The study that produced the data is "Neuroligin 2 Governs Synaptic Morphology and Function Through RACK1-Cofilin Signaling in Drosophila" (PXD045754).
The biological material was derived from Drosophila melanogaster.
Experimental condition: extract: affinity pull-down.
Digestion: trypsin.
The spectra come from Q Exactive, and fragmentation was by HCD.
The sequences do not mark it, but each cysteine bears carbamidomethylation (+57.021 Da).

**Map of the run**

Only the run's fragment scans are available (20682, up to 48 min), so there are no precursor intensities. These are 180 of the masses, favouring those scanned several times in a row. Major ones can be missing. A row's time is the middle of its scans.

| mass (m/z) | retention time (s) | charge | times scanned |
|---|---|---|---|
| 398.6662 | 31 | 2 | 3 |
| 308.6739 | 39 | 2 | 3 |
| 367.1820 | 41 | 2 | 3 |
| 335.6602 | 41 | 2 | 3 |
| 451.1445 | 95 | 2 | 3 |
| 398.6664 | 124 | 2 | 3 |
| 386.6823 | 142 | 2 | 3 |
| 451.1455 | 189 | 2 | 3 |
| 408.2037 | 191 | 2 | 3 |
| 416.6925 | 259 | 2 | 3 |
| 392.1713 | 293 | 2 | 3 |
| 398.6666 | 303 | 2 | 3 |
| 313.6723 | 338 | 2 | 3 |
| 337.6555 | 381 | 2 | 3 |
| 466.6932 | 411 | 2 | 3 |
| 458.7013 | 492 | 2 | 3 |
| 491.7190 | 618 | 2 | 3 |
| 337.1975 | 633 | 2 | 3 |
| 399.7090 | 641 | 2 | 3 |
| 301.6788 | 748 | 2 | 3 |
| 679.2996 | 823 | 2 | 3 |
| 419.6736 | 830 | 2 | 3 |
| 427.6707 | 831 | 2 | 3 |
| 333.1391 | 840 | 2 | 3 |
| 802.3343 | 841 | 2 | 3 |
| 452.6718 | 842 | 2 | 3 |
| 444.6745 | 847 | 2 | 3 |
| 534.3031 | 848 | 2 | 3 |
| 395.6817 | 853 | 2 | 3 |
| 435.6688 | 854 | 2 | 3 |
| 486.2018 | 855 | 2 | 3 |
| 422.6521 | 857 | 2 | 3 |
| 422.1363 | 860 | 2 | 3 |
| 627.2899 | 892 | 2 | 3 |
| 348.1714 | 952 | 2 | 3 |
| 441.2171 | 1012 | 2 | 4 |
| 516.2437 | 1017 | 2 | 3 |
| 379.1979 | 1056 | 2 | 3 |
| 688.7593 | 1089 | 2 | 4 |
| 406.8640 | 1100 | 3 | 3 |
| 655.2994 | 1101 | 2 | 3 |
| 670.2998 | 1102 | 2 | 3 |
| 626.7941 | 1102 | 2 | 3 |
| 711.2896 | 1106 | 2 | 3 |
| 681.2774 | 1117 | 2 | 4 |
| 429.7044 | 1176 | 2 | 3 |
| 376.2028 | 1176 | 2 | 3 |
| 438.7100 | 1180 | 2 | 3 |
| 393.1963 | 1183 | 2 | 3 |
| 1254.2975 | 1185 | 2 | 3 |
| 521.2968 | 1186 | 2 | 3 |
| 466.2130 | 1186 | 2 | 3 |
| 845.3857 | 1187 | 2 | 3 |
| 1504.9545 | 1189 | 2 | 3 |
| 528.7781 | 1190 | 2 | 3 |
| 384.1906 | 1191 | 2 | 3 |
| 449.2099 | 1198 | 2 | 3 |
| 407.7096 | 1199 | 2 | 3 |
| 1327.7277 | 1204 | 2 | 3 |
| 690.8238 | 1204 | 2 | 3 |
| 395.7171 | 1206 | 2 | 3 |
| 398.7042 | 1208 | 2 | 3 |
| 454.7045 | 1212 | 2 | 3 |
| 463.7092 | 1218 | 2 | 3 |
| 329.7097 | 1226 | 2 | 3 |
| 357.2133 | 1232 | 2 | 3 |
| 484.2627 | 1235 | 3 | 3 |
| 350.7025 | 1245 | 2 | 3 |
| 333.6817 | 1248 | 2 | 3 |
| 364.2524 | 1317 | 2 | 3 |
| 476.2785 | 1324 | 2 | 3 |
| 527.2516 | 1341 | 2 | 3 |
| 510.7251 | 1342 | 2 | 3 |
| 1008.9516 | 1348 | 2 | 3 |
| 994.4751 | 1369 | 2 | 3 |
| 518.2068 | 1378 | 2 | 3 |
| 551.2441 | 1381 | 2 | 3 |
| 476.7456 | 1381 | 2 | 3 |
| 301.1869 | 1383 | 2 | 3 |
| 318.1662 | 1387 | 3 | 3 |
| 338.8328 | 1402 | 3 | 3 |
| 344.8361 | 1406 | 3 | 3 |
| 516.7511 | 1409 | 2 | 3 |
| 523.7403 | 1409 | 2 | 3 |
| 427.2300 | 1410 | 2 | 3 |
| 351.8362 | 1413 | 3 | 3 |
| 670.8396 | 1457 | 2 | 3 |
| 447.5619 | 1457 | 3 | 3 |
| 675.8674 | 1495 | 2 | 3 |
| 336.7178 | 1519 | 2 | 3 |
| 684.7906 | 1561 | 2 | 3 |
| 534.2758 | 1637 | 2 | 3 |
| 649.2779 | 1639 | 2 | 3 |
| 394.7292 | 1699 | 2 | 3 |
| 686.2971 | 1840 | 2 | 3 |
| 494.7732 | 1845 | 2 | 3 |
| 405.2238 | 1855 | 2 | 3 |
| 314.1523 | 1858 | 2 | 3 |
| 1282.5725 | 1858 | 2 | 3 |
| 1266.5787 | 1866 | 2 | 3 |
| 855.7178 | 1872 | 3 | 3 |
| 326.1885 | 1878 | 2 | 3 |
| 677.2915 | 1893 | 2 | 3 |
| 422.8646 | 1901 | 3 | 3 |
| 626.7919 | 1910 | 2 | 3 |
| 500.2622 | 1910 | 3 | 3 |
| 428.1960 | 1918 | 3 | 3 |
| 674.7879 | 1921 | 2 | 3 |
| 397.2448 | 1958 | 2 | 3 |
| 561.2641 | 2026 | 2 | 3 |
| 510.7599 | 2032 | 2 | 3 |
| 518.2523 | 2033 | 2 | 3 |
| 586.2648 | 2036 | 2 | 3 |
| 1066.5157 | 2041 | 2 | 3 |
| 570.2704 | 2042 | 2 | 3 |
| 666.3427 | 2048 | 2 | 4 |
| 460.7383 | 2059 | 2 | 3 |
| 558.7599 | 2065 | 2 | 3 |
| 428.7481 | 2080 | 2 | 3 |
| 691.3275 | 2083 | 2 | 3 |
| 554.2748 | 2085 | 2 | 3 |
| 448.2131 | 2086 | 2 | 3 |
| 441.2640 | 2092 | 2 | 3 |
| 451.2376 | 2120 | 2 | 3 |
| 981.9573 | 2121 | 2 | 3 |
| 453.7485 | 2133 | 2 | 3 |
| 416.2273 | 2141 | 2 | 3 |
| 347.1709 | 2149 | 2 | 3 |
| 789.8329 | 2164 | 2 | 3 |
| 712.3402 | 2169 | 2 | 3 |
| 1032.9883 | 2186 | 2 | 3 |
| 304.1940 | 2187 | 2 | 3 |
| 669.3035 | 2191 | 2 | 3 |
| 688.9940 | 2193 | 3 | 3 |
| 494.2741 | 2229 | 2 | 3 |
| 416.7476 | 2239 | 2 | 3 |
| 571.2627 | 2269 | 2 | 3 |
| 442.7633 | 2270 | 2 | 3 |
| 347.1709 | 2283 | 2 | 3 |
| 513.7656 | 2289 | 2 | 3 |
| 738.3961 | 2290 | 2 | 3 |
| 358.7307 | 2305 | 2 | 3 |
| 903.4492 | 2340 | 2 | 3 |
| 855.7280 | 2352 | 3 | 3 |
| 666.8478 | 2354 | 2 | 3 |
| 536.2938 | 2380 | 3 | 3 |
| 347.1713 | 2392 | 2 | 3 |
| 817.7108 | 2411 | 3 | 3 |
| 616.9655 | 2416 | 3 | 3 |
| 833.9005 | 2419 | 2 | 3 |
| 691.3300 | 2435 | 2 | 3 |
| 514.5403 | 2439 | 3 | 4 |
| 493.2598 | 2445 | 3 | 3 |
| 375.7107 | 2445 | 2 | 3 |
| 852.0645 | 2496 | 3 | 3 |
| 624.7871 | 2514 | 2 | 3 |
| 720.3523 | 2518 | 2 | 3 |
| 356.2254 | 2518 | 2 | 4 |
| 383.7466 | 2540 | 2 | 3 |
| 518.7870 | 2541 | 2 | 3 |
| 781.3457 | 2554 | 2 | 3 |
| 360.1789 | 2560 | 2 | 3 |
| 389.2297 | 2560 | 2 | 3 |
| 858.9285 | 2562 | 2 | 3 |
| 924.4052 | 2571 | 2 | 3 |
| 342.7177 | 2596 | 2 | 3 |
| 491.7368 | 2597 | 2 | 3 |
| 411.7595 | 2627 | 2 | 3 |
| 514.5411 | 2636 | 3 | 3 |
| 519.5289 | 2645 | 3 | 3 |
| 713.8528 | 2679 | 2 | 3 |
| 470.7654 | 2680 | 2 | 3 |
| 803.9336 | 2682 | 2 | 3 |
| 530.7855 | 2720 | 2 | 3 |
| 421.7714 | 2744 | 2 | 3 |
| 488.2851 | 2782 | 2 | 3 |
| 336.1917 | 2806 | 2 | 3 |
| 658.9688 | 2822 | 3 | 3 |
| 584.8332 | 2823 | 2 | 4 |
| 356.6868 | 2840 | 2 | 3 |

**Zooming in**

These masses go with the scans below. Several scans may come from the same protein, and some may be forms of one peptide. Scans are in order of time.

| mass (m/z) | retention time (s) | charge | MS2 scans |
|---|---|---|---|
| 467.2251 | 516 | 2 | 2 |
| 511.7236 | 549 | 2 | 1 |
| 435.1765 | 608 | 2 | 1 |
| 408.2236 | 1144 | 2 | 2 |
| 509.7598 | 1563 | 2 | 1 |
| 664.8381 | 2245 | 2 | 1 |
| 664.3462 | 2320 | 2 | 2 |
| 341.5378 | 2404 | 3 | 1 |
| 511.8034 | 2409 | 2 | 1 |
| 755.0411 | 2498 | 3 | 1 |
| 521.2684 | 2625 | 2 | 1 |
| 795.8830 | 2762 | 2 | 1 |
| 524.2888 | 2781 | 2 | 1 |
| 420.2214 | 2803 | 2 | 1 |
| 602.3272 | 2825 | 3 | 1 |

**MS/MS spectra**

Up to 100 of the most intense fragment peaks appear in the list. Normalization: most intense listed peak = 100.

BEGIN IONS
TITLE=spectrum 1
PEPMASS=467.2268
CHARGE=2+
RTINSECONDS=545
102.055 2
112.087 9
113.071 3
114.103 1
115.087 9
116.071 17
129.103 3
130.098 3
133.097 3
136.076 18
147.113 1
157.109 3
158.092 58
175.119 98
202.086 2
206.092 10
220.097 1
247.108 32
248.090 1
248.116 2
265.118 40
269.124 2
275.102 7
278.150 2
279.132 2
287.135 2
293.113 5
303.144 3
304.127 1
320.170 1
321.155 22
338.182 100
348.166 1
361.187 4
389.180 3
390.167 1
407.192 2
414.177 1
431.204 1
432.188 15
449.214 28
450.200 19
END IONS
Peaks accounted for: no assignments
Peptide: unassigned

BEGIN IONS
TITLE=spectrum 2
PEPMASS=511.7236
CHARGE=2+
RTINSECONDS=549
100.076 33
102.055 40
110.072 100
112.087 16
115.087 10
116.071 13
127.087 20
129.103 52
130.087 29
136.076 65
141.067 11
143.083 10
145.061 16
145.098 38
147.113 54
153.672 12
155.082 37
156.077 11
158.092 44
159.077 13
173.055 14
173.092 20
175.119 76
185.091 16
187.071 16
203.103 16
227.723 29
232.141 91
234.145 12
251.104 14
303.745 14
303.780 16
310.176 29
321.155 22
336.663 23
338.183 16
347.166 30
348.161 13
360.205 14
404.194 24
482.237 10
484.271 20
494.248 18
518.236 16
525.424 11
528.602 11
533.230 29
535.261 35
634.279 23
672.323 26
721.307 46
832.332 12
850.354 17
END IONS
Peaks accounted for: Imm-E at 102.055; Imm-R-NH3 at 112.087; a2 at 145.098; b2-H2O at 155.082; y1-NH3 at 158.092; b2 at 173.092; y1 at 175.119; y2 at 232.141; y3 at 347.166; y5 at 533.230; y6 at 634.279; y7 at 721.307; y8-H2O at 832.332; y8 at 850.354
Peptide: ATESTGEDGR, secure
Source protein: CD109 antigen (TepII, A0ZWR1)

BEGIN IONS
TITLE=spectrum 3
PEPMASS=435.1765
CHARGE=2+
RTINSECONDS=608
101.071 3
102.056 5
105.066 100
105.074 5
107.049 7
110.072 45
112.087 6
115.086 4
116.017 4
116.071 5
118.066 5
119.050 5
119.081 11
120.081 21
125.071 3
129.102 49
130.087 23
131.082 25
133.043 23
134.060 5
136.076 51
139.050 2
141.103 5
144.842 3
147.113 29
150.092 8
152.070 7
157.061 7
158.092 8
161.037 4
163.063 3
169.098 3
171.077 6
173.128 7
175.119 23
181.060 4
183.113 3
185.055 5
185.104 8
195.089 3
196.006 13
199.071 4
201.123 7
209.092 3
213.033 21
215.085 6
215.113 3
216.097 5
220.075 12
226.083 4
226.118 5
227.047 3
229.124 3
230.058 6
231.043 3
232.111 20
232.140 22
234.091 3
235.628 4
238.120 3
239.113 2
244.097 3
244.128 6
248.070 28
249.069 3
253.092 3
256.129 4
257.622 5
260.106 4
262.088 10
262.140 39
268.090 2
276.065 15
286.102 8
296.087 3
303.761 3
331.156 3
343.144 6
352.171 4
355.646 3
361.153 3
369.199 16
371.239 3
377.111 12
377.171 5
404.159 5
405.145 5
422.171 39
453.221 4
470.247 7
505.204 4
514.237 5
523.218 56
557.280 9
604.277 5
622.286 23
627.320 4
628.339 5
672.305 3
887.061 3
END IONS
Peaks accounted for: y1-H2O at 129.102; y1-NH3 at 130.087; Imm-C(cam) at 133.043; y1 at 147.113; a2 at 220.075; b2-H2O at 230.058; y2-H2O at 244.128; b2 at 248.070; y2 at 262.140; CVT-H2O internal at 343.144; CVT internal at 361.153; TCD internal at 377.111; y3-H2O at 404.159; y3-NH3 at 405.145; y3 at 422.171; y4-H2O at 505.204; y4 at 523.218; y5-H2O at 604.277; y5 at 622.286
Peptide: SCVTCDK, secure
Source protein: Hulk, isoform F (hlk, E1JGY6)

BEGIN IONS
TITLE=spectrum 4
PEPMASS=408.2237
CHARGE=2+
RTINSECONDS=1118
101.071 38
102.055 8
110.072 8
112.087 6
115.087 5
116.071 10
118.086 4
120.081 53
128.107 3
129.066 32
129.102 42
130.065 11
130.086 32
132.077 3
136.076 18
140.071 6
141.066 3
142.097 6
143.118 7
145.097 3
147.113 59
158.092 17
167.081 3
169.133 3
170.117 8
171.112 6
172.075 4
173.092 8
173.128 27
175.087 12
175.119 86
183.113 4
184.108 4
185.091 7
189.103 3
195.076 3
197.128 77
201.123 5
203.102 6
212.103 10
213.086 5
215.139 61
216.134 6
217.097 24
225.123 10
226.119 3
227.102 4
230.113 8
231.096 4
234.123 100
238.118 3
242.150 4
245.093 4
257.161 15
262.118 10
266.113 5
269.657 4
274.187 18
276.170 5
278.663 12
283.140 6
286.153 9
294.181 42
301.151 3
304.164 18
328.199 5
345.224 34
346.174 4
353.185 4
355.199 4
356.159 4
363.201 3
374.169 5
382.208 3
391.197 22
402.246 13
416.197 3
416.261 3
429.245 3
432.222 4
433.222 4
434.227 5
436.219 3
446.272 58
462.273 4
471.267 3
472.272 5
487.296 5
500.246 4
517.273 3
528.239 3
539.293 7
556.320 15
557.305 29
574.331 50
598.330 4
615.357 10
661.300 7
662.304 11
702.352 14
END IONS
Peaks accounted for: Imm-Q at 101.071; Imm-R-NH3 at 112.087; a2 at 143.118; y1-NH3 at 158.092; b2 at 171.112; y1 at 175.119; y3 at 402.246; y4-NH3 at 500.246; y4 at 517.273; b5 at 528.239; y6 at 702.352
Peptide: IGQN(deam)NLR, probable
Source protein: transketolase (Tkt, Q9VHN7)

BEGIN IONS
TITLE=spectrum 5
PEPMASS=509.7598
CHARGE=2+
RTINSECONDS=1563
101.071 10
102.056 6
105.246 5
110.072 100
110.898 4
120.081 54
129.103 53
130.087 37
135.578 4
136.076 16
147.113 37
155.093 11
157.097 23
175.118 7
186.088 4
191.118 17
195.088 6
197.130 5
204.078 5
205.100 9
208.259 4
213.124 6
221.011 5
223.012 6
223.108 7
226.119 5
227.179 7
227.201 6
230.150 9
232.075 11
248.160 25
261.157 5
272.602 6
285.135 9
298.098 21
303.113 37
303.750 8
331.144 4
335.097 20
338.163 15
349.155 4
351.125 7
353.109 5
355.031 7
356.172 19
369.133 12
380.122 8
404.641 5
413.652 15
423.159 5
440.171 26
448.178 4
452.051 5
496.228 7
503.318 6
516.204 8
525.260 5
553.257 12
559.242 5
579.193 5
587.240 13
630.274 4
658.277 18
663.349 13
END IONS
Peaks accounted for: Imm-H at 110.072; Imm-F at 120.081; y1-H2O at 129.103; y1-NH3 at 130.087; y1 at 147.113; a2 at 191.118; y2-H2O at 230.150; CA internal at 232.075; y2 at 248.160; FH internal at 285.135; HC internal at 298.098; CAA internal at 303.113; b3-H2O at 338.163; b3 at 356.172; HCA internal at 369.133; HCAA internal at 440.171; y5 at 503.318; b4 at 516.204; a5 at 559.242; b5 at 587.240; b6 at 658.277; y6 at 663.349
Peptide: AFHCAAITK, secure
Source protein: transketolase (Tkt, Q9VHN7)

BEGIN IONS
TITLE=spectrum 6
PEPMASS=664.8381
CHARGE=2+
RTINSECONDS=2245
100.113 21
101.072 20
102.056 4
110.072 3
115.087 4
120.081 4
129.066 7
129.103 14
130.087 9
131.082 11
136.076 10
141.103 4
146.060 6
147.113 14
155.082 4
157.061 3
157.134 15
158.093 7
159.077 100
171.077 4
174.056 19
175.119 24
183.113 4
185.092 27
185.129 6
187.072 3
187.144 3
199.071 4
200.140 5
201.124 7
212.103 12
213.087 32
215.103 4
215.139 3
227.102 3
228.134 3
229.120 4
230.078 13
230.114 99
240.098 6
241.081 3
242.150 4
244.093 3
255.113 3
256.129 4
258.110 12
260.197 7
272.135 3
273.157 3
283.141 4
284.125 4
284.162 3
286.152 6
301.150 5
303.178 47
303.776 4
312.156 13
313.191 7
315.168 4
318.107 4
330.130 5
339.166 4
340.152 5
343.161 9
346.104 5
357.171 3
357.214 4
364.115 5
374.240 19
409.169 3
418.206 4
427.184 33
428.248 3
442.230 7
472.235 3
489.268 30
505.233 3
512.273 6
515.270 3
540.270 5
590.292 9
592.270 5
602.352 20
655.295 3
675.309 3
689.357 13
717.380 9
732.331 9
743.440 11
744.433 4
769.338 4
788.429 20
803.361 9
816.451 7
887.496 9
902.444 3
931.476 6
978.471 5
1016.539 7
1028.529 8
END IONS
Peaks accounted for: y1-H2O at 129.103; y1-NH3 at 130.087; a2 at 131.082; y1 at 147.113; b2 at 159.077; b3-H2O at 212.103; b3 at 230.114; y2 at 260.197; a4 at 273.157; b4-H2O at 283.141; APD internal at 284.125; b4 at 301.150; PDV internal at 312.156; DVD internal at 330.130; IN(deam)N internal at 343.161; y3-NH3 at 357.214; y3 at 374.240; PDVD internal at 427.184; y4 at 489.268; PDVDI internal at 540.270; y5 at 602.352; PDVDIN(deam) internal at 655.295; y6 at 717.380; y7 at 816.451; y8 at 931.476; y9 at 1028.529
Peptide: TGAAPDVDIN(deam)NIK, secure
Source protein: transketolase (Tkt, Q9VHN7)

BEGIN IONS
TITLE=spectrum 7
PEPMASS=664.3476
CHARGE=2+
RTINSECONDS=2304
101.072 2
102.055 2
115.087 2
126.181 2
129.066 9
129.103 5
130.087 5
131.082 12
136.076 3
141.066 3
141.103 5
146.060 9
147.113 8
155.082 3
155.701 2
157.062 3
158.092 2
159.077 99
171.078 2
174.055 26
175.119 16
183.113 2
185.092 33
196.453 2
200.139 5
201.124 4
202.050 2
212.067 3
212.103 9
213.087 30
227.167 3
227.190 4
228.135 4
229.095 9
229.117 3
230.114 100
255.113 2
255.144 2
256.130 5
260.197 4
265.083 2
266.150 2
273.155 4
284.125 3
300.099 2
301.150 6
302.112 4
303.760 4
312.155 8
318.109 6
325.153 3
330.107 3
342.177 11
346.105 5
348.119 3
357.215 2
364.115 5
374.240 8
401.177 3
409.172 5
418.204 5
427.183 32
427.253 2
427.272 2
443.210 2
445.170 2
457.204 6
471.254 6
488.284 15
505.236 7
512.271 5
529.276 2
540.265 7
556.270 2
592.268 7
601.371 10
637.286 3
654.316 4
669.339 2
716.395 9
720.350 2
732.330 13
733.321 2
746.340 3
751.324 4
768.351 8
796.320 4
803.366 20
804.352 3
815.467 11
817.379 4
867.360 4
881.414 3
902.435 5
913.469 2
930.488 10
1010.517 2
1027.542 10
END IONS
Relative to scan 6, this peptide measures about 0.98 Da lighter. Recurring here: that scan's b2, b3, b4, y1, y2 and y3. Shifted by that mass: that scan's y4 to 488.284, y5 to 601.371, y6 to 716.395, y7 to 815.467, y8 to 930.488.
Peaks accounted for: GA-CO internal at 101.072; GA internal at 129.066; y1-H2O at 129.103; y1-NH3 at 130.087; a2 at 131.082; b2-H2O at 141.066; y1 at 147.113; b2 at 159.077; PD-CO internal at 185.092; IN-CO internal at 200.139; DI-CO internal at 201.124; b3-H2O at 212.103; PD internal at 213.087; IN internal at 228.135; NN internal at 229.095; DI internal at 229.117; b3 at 230.114; y2 at 260.197; a4 at 273.155; APD internal at 284.125; b4 at 301.150; PDV internal at 312.155; INN internal at 342.177; y3-NH3 at 357.215; y3 at 374.240; PDVD internal at 427.183; DINN internal at 457.204; y4-NH3 at 471.254; y4 at 488.284; PDVDI internal at 540.265; y5 at 601.371; y6 at 716.395; y7 at 815.467; y8-NH3 at 913.469; y8 at 930.488; y9-NH3 at 1010.517; y9 at 1027.542
Peptide: TGAAPDVDINNIK, secure
Source protein: transketolase (Tkt, Q9VHN7)

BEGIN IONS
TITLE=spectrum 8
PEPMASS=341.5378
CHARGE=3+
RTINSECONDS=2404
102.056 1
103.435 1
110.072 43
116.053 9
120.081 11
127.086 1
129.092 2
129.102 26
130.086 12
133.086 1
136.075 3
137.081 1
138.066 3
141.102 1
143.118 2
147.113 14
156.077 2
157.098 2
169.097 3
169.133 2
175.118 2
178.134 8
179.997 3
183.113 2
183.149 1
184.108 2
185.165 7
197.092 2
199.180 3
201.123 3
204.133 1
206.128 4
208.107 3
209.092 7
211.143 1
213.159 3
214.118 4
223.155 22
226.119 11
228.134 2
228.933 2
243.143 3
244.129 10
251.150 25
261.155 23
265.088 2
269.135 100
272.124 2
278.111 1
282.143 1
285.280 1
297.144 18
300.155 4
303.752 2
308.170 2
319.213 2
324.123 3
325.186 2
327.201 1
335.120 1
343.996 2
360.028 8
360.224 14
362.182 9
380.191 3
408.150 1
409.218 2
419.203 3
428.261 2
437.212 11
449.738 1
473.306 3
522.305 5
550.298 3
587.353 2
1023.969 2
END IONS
Peaks accounted for: Imm-E at 102.056; Imm-H at 110.072; y1-H2O at 129.102; y1-NH3 at 130.086; y1 at 147.113; a2 at 223.155; y2-H2O at 243.143; y2-NH3 at 244.129; b2 at 251.150; y2 at 261.155; LEG-H2O internal at 282.143; LEG internal at 300.155; IVN internal at 327.201; y3 at 360.224; b3-H2O at 362.182; b3 at 380.191; a4 at 409.218; b4-H2O at 419.203; b4 at 437.212; y4 at 473.306; a5 at 522.305; b5 at 550.298
Peptide: HLEGLIVNK, secure
Source protein: transketolase (Tkt, Q9VHN7)

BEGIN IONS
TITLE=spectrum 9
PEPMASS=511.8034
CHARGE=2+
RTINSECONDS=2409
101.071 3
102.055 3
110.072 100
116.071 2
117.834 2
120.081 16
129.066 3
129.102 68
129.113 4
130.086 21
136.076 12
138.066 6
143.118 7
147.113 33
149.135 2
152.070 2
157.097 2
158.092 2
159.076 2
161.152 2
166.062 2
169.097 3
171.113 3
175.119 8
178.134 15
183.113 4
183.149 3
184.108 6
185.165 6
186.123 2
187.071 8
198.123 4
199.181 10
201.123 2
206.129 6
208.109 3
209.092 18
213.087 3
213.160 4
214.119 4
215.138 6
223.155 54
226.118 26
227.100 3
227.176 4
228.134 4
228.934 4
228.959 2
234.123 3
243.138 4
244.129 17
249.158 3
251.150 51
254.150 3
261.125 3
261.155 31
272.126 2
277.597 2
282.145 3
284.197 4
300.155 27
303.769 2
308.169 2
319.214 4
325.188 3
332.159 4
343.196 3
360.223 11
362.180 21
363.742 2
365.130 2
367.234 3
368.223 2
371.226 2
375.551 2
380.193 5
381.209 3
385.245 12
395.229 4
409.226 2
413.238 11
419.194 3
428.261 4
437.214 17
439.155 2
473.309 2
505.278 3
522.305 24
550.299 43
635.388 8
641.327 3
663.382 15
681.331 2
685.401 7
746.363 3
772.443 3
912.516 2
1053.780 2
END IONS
The same neutral mass as scan 8, in a different charge state and at about the same time. The peaks in common include scan 8's b2, b3, b4, b5, y1, y2, y3 and y4.
Peaks accounted for: Imm-E at 102.055; Imm-H at 110.072; y1-H2O at 129.102; y1-NH3 at 130.086; GL-CO internal at 143.118; y1 at 147.113; EG-CO internal at 159.076; GL internal at 171.113; IV-CO internal at 185.165; VN-CO internal at 186.123; EG internal at 187.071; LI-CO internal at 199.181; IV internal at 213.160; VN internal at 214.119; a2 at 223.155; LI internal at 227.176; y2-NH3 at 244.129; b2 at 251.150; y2 at 261.155; LEG-H2O internal at 282.145; GLI internal at 284.197; LEG internal at 300.155; y3-NH3 at 343.196; y3 at 360.223; b3-H2O at 362.180; b3 at 380.193; LEGL internal at 413.238; b4 at 437.214; y4 at 473.309; a5 at 522.305; b5 at 550.299; a6 at 635.388; b6 at 663.382
Peptide: HLEGLIVNK, secure
Source protein: transketolase (Tkt, Q9VHN7)

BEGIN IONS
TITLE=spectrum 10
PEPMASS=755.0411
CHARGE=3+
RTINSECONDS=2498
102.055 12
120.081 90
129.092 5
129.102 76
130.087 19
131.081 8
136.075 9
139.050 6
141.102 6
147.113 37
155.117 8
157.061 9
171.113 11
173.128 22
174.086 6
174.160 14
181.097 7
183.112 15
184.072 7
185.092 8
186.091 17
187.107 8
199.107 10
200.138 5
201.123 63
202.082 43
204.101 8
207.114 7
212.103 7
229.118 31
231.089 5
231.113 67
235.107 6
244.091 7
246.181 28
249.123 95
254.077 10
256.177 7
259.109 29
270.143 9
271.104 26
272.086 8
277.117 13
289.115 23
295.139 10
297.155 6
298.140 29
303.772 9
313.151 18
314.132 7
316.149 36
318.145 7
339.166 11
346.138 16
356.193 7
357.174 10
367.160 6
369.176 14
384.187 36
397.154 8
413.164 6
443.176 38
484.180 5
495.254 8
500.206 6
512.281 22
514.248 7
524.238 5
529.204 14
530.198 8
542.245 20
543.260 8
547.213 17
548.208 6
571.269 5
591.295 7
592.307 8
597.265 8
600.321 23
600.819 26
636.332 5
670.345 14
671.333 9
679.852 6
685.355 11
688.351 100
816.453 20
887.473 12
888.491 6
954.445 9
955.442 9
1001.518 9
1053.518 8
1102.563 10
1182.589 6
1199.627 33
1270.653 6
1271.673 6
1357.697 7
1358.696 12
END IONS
Peaks accounted for: a1 at 102.055; Imm-F at 120.081; y1-H2O at 129.102; y1-NH3 at 130.087; y1 at 147.113; y2 at 246.181; a2 at 249.123; b2-H2O at 259.109; APT internal at 270.143; SNS-H2O internal at 271.104; b2 at 277.117; SNS internal at 289.115; PTN-H2O internal at 295.139; SID-H2O internal at 298.140; PTN internal at 313.151; PSE internal at 314.132; SID internal at 316.149; b3-H2O at 346.138; SAPT internal at 357.174; APTN internal at 384.187; PSEE internal at 443.176; PTNAK internal at 512.281; PSEEV internal at 542.245; b5-H2O at 547.213; b5-NH3 at 548.208; y5 at 591.295; y11 2+ at 600.321; y11 2+ 13C at 600.819; y6-H2O at 670.345; y6-NH3 at 671.333; y6 at 688.351; y7 at 816.453; y8 at 887.473; y9 at 1001.518; y10 at 1102.563; y11-NH3 at 1182.589; y11 at 1199.627; y12 at 1270.653; y13 at 1357.697; y13 13C at 1358.696
Peptide: EFSNSIDISAPTNAKPSEEVK, secure
Source protein: CD109 antigen (TepII, A0ZWR1)

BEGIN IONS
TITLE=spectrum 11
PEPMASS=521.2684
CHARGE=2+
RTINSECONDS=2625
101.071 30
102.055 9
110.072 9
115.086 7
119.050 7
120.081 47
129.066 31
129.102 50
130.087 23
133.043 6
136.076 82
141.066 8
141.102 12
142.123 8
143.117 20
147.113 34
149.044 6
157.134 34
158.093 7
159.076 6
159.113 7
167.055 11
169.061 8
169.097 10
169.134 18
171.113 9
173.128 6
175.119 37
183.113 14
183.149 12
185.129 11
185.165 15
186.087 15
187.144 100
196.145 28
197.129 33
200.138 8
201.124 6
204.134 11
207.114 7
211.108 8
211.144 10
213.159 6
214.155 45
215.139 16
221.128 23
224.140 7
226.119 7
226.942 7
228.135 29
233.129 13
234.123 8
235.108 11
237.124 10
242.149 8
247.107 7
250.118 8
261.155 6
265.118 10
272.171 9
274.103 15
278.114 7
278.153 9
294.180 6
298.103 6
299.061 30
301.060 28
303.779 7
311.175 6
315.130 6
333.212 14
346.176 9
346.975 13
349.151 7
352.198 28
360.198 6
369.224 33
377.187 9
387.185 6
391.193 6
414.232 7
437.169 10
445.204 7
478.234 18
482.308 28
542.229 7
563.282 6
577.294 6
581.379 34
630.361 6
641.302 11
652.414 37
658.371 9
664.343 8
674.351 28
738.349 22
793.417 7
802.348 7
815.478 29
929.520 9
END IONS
Peaks accounted for: y1-H2O at 129.102; y1-NH3 at 130.087; Imm-Y at 136.076; y1 at 147.113; a2 at 187.144; b2-H2O at 197.129; b2 at 215.139; y2 at 278.153; y5 at 563.282
Peptide: TIYTGDLMK, favoured
Source protein: Hulk, isoform F (hlk, E1JGY6), if the peptide is right

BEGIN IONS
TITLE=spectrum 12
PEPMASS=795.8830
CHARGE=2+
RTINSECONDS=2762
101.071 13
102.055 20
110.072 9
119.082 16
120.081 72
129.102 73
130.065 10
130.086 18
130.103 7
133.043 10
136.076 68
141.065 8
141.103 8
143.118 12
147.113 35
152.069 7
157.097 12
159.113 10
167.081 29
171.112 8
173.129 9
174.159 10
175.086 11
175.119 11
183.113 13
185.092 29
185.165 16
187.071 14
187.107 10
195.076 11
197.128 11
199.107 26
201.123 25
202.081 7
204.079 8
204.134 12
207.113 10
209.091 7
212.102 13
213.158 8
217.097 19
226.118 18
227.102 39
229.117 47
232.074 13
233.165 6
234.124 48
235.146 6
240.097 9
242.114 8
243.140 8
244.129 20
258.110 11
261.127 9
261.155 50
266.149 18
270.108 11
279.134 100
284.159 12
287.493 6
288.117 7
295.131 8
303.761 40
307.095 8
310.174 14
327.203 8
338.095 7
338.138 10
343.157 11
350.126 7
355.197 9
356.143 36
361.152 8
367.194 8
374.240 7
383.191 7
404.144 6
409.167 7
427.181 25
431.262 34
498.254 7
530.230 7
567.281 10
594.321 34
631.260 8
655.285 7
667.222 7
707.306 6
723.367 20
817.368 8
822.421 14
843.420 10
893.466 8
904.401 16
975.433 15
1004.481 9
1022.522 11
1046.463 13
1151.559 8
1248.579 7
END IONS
Peaks accounted for: Imm-E at 102.055; y1-H2O at 129.102; y1-NH3 at 130.086; Imm-Y at 136.076; y1 at 147.113; a2 at 201.123; b2 at 229.117; y2-NH3 at 244.129; y2 at 261.155; b3 at 343.157; PEE internal at 356.143; y3 at 374.240; PEEA internal at 427.181; y4 at 431.262; y10-H2O 2+ at 567.281; y5 at 594.321; y6 at 723.367; y7 at 822.421; y8 at 893.466; y9 at 1022.522; y10 at 1151.559
Peptide: IDNPEEAVEYGINK, secure
Source protein: Hulk, isoform F (hlk, E1JGY6)

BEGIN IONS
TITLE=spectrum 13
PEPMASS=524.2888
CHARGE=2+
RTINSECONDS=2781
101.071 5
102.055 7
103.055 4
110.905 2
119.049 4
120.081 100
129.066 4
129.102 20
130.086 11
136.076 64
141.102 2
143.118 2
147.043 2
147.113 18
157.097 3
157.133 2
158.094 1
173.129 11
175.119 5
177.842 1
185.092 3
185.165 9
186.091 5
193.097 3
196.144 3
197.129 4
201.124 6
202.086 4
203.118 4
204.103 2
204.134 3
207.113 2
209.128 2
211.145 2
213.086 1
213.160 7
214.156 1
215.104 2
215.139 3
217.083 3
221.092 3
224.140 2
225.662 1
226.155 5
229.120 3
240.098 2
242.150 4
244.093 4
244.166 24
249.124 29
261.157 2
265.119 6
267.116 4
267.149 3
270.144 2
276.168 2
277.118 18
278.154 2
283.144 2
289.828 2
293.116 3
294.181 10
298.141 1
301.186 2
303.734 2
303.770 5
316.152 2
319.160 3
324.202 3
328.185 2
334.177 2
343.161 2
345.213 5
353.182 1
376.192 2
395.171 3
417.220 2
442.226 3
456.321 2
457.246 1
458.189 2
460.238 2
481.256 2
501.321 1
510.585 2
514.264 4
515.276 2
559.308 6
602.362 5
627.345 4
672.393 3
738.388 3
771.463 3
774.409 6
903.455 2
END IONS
Peaks accounted for: Imm-E at 102.055; Imm-F at 120.081; y1-H2O at 129.102; y1-NH3 at 130.086; y1 at 147.113; VI-CO internal at 185.165; EV-CO internal at 201.124; VI internal at 213.160; VD internal at 215.104; DT internal at 217.083; y2-H2O at 226.155; EV internal at 229.120; y2 at 244.166; a2 at 249.124; b2 at 277.118; VDT-H2O internal at 298.141; VDT internal at 316.152; y3-NH3 at 328.185; y3 at 345.213; y4-H2O at 442.226; y4 at 460.238; y5 at 559.308; y6 at 672.393; y7 at 771.463
Peptide: FEVIVDTPK, secure
Source protein: CD109 antigen (TepII, A0ZWR1)

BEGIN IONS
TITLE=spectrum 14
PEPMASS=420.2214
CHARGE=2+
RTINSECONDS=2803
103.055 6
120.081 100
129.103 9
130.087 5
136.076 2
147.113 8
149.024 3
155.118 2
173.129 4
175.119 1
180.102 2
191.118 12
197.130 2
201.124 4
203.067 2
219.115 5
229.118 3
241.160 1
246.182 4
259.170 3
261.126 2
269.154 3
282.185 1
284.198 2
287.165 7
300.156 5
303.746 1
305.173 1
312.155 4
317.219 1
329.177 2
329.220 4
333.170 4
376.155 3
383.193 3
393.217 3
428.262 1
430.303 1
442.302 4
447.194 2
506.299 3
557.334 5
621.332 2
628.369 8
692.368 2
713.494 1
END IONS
Peaks accounted for: Imm-F at 120.081; y1-H2O at 129.103; y1-NH3 at 130.087; y1 at 147.113; a2 at 191.118; DL-CO internal at 201.124; b2 at 219.115; DL internal at 229.118; y2 at 246.182; LM(ox) internal at 261.126; ADL internal at 300.156; y3-CH4SO at 329.220; DLM(ox) internal at 376.155; y3 at 393.217; y4-CH4SO at 442.302; ADLM(ox) internal at 447.194; y4 at 506.299; y5-CH4SO at 557.334; y5 at 621.332; y6-CH4SO at 628.369; y6 at 692.368
Peptide: FADLM(ox)VK, secure
Source protein: Glycine--tRNA ligase (GlyRS, Q9VUK8)

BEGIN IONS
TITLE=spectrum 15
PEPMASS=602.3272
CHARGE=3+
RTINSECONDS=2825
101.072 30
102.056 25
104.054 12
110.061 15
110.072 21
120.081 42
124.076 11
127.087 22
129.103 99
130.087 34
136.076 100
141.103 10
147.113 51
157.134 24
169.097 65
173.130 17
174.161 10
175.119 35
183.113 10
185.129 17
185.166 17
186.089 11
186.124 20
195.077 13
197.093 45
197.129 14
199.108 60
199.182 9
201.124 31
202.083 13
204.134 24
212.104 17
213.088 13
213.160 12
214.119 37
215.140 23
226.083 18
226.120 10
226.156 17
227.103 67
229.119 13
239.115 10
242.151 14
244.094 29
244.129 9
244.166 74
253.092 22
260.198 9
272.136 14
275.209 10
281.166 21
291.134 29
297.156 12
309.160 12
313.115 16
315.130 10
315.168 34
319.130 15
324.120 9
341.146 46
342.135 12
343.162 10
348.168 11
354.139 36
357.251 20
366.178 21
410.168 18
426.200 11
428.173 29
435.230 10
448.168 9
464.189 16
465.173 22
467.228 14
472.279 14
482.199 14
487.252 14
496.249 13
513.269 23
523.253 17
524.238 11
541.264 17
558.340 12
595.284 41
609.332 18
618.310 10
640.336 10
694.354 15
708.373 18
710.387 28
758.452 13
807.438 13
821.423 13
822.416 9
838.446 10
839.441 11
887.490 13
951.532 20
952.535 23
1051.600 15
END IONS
Peaks accounted for: Imm-Q at 101.072; Imm-E at 102.056; Imm-H at 110.072; y1-H2O at 129.103; y1-NH3 at 130.087; y1 at 147.113; a2 at 186.124; b2-NH3 at 197.093; b2 at 214.119; y2-H2O at 226.156; y2 at 244.166; y3 at 357.251; y4 at 472.279; y5 at 609.332; y6 at 710.387; y7-NH3 at 821.423; y7 at 838.446; y8 at 951.532; y8 13C at 952.535
Peptide: VNPENSLVLQTHDLPK isolated at M+1, secure
Source protein: CD109 antigen (TepII, A0ZWR1)

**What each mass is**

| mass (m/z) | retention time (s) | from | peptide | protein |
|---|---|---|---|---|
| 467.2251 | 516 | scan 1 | unknown | - |
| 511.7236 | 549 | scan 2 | ATESTGEDGR | TepII |
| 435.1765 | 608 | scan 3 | SCVTCDK | hlk |
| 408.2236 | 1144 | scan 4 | IGQN(deam)NLR | Tkt |
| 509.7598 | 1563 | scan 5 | AFHCAAITK | Tkt |
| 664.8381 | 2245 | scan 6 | TGAAPDVDIN(deam)NIK | Tkt |
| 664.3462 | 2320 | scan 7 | TGAAPDVDINNIK | Tkt |
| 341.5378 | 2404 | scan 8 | HLEGLIVNK | Tkt |
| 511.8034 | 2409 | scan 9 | HLEGLIVNK | Tkt |
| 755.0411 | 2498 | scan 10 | EFSNSIDISAPTNAKPSEEVK | TepII |
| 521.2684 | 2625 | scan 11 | TIYTGDLMK (uncertain) | hlk, if the peptide is right |
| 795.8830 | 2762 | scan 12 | IDNPEEAVEYGINK | hlk |
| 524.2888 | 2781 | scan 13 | FEVIVDTPK | TepII |
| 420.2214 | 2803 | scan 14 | FADLM(ox)VK | GlyRS |
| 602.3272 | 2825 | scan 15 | VNPENSLVLQTHDLPK isolated at M+1 | TepII |

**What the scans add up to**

- Scans 2, 10, 13 and 15: 4 peptides of CD109 antigen (TepII, A0ZWR1). These scans cover residues 196-204, 513-533, 1105-1114 and 1204-1219 of its 1399 residues.
- Scans 3 and 12: 2 peptides of Hulk, isoform F (hlk, E1JGY6). These scans cover residues 75-81 and 437-450 of its 1786 residues. Scan 11 may belong here too.
- Scans 4, 5, 6, 7, 8 and 9: 4 peptides of transketolase (Tkt, Q9VHN7). These scans cover residues 226-234, 274-282, 294-306 and 332-338 of its 626 residues.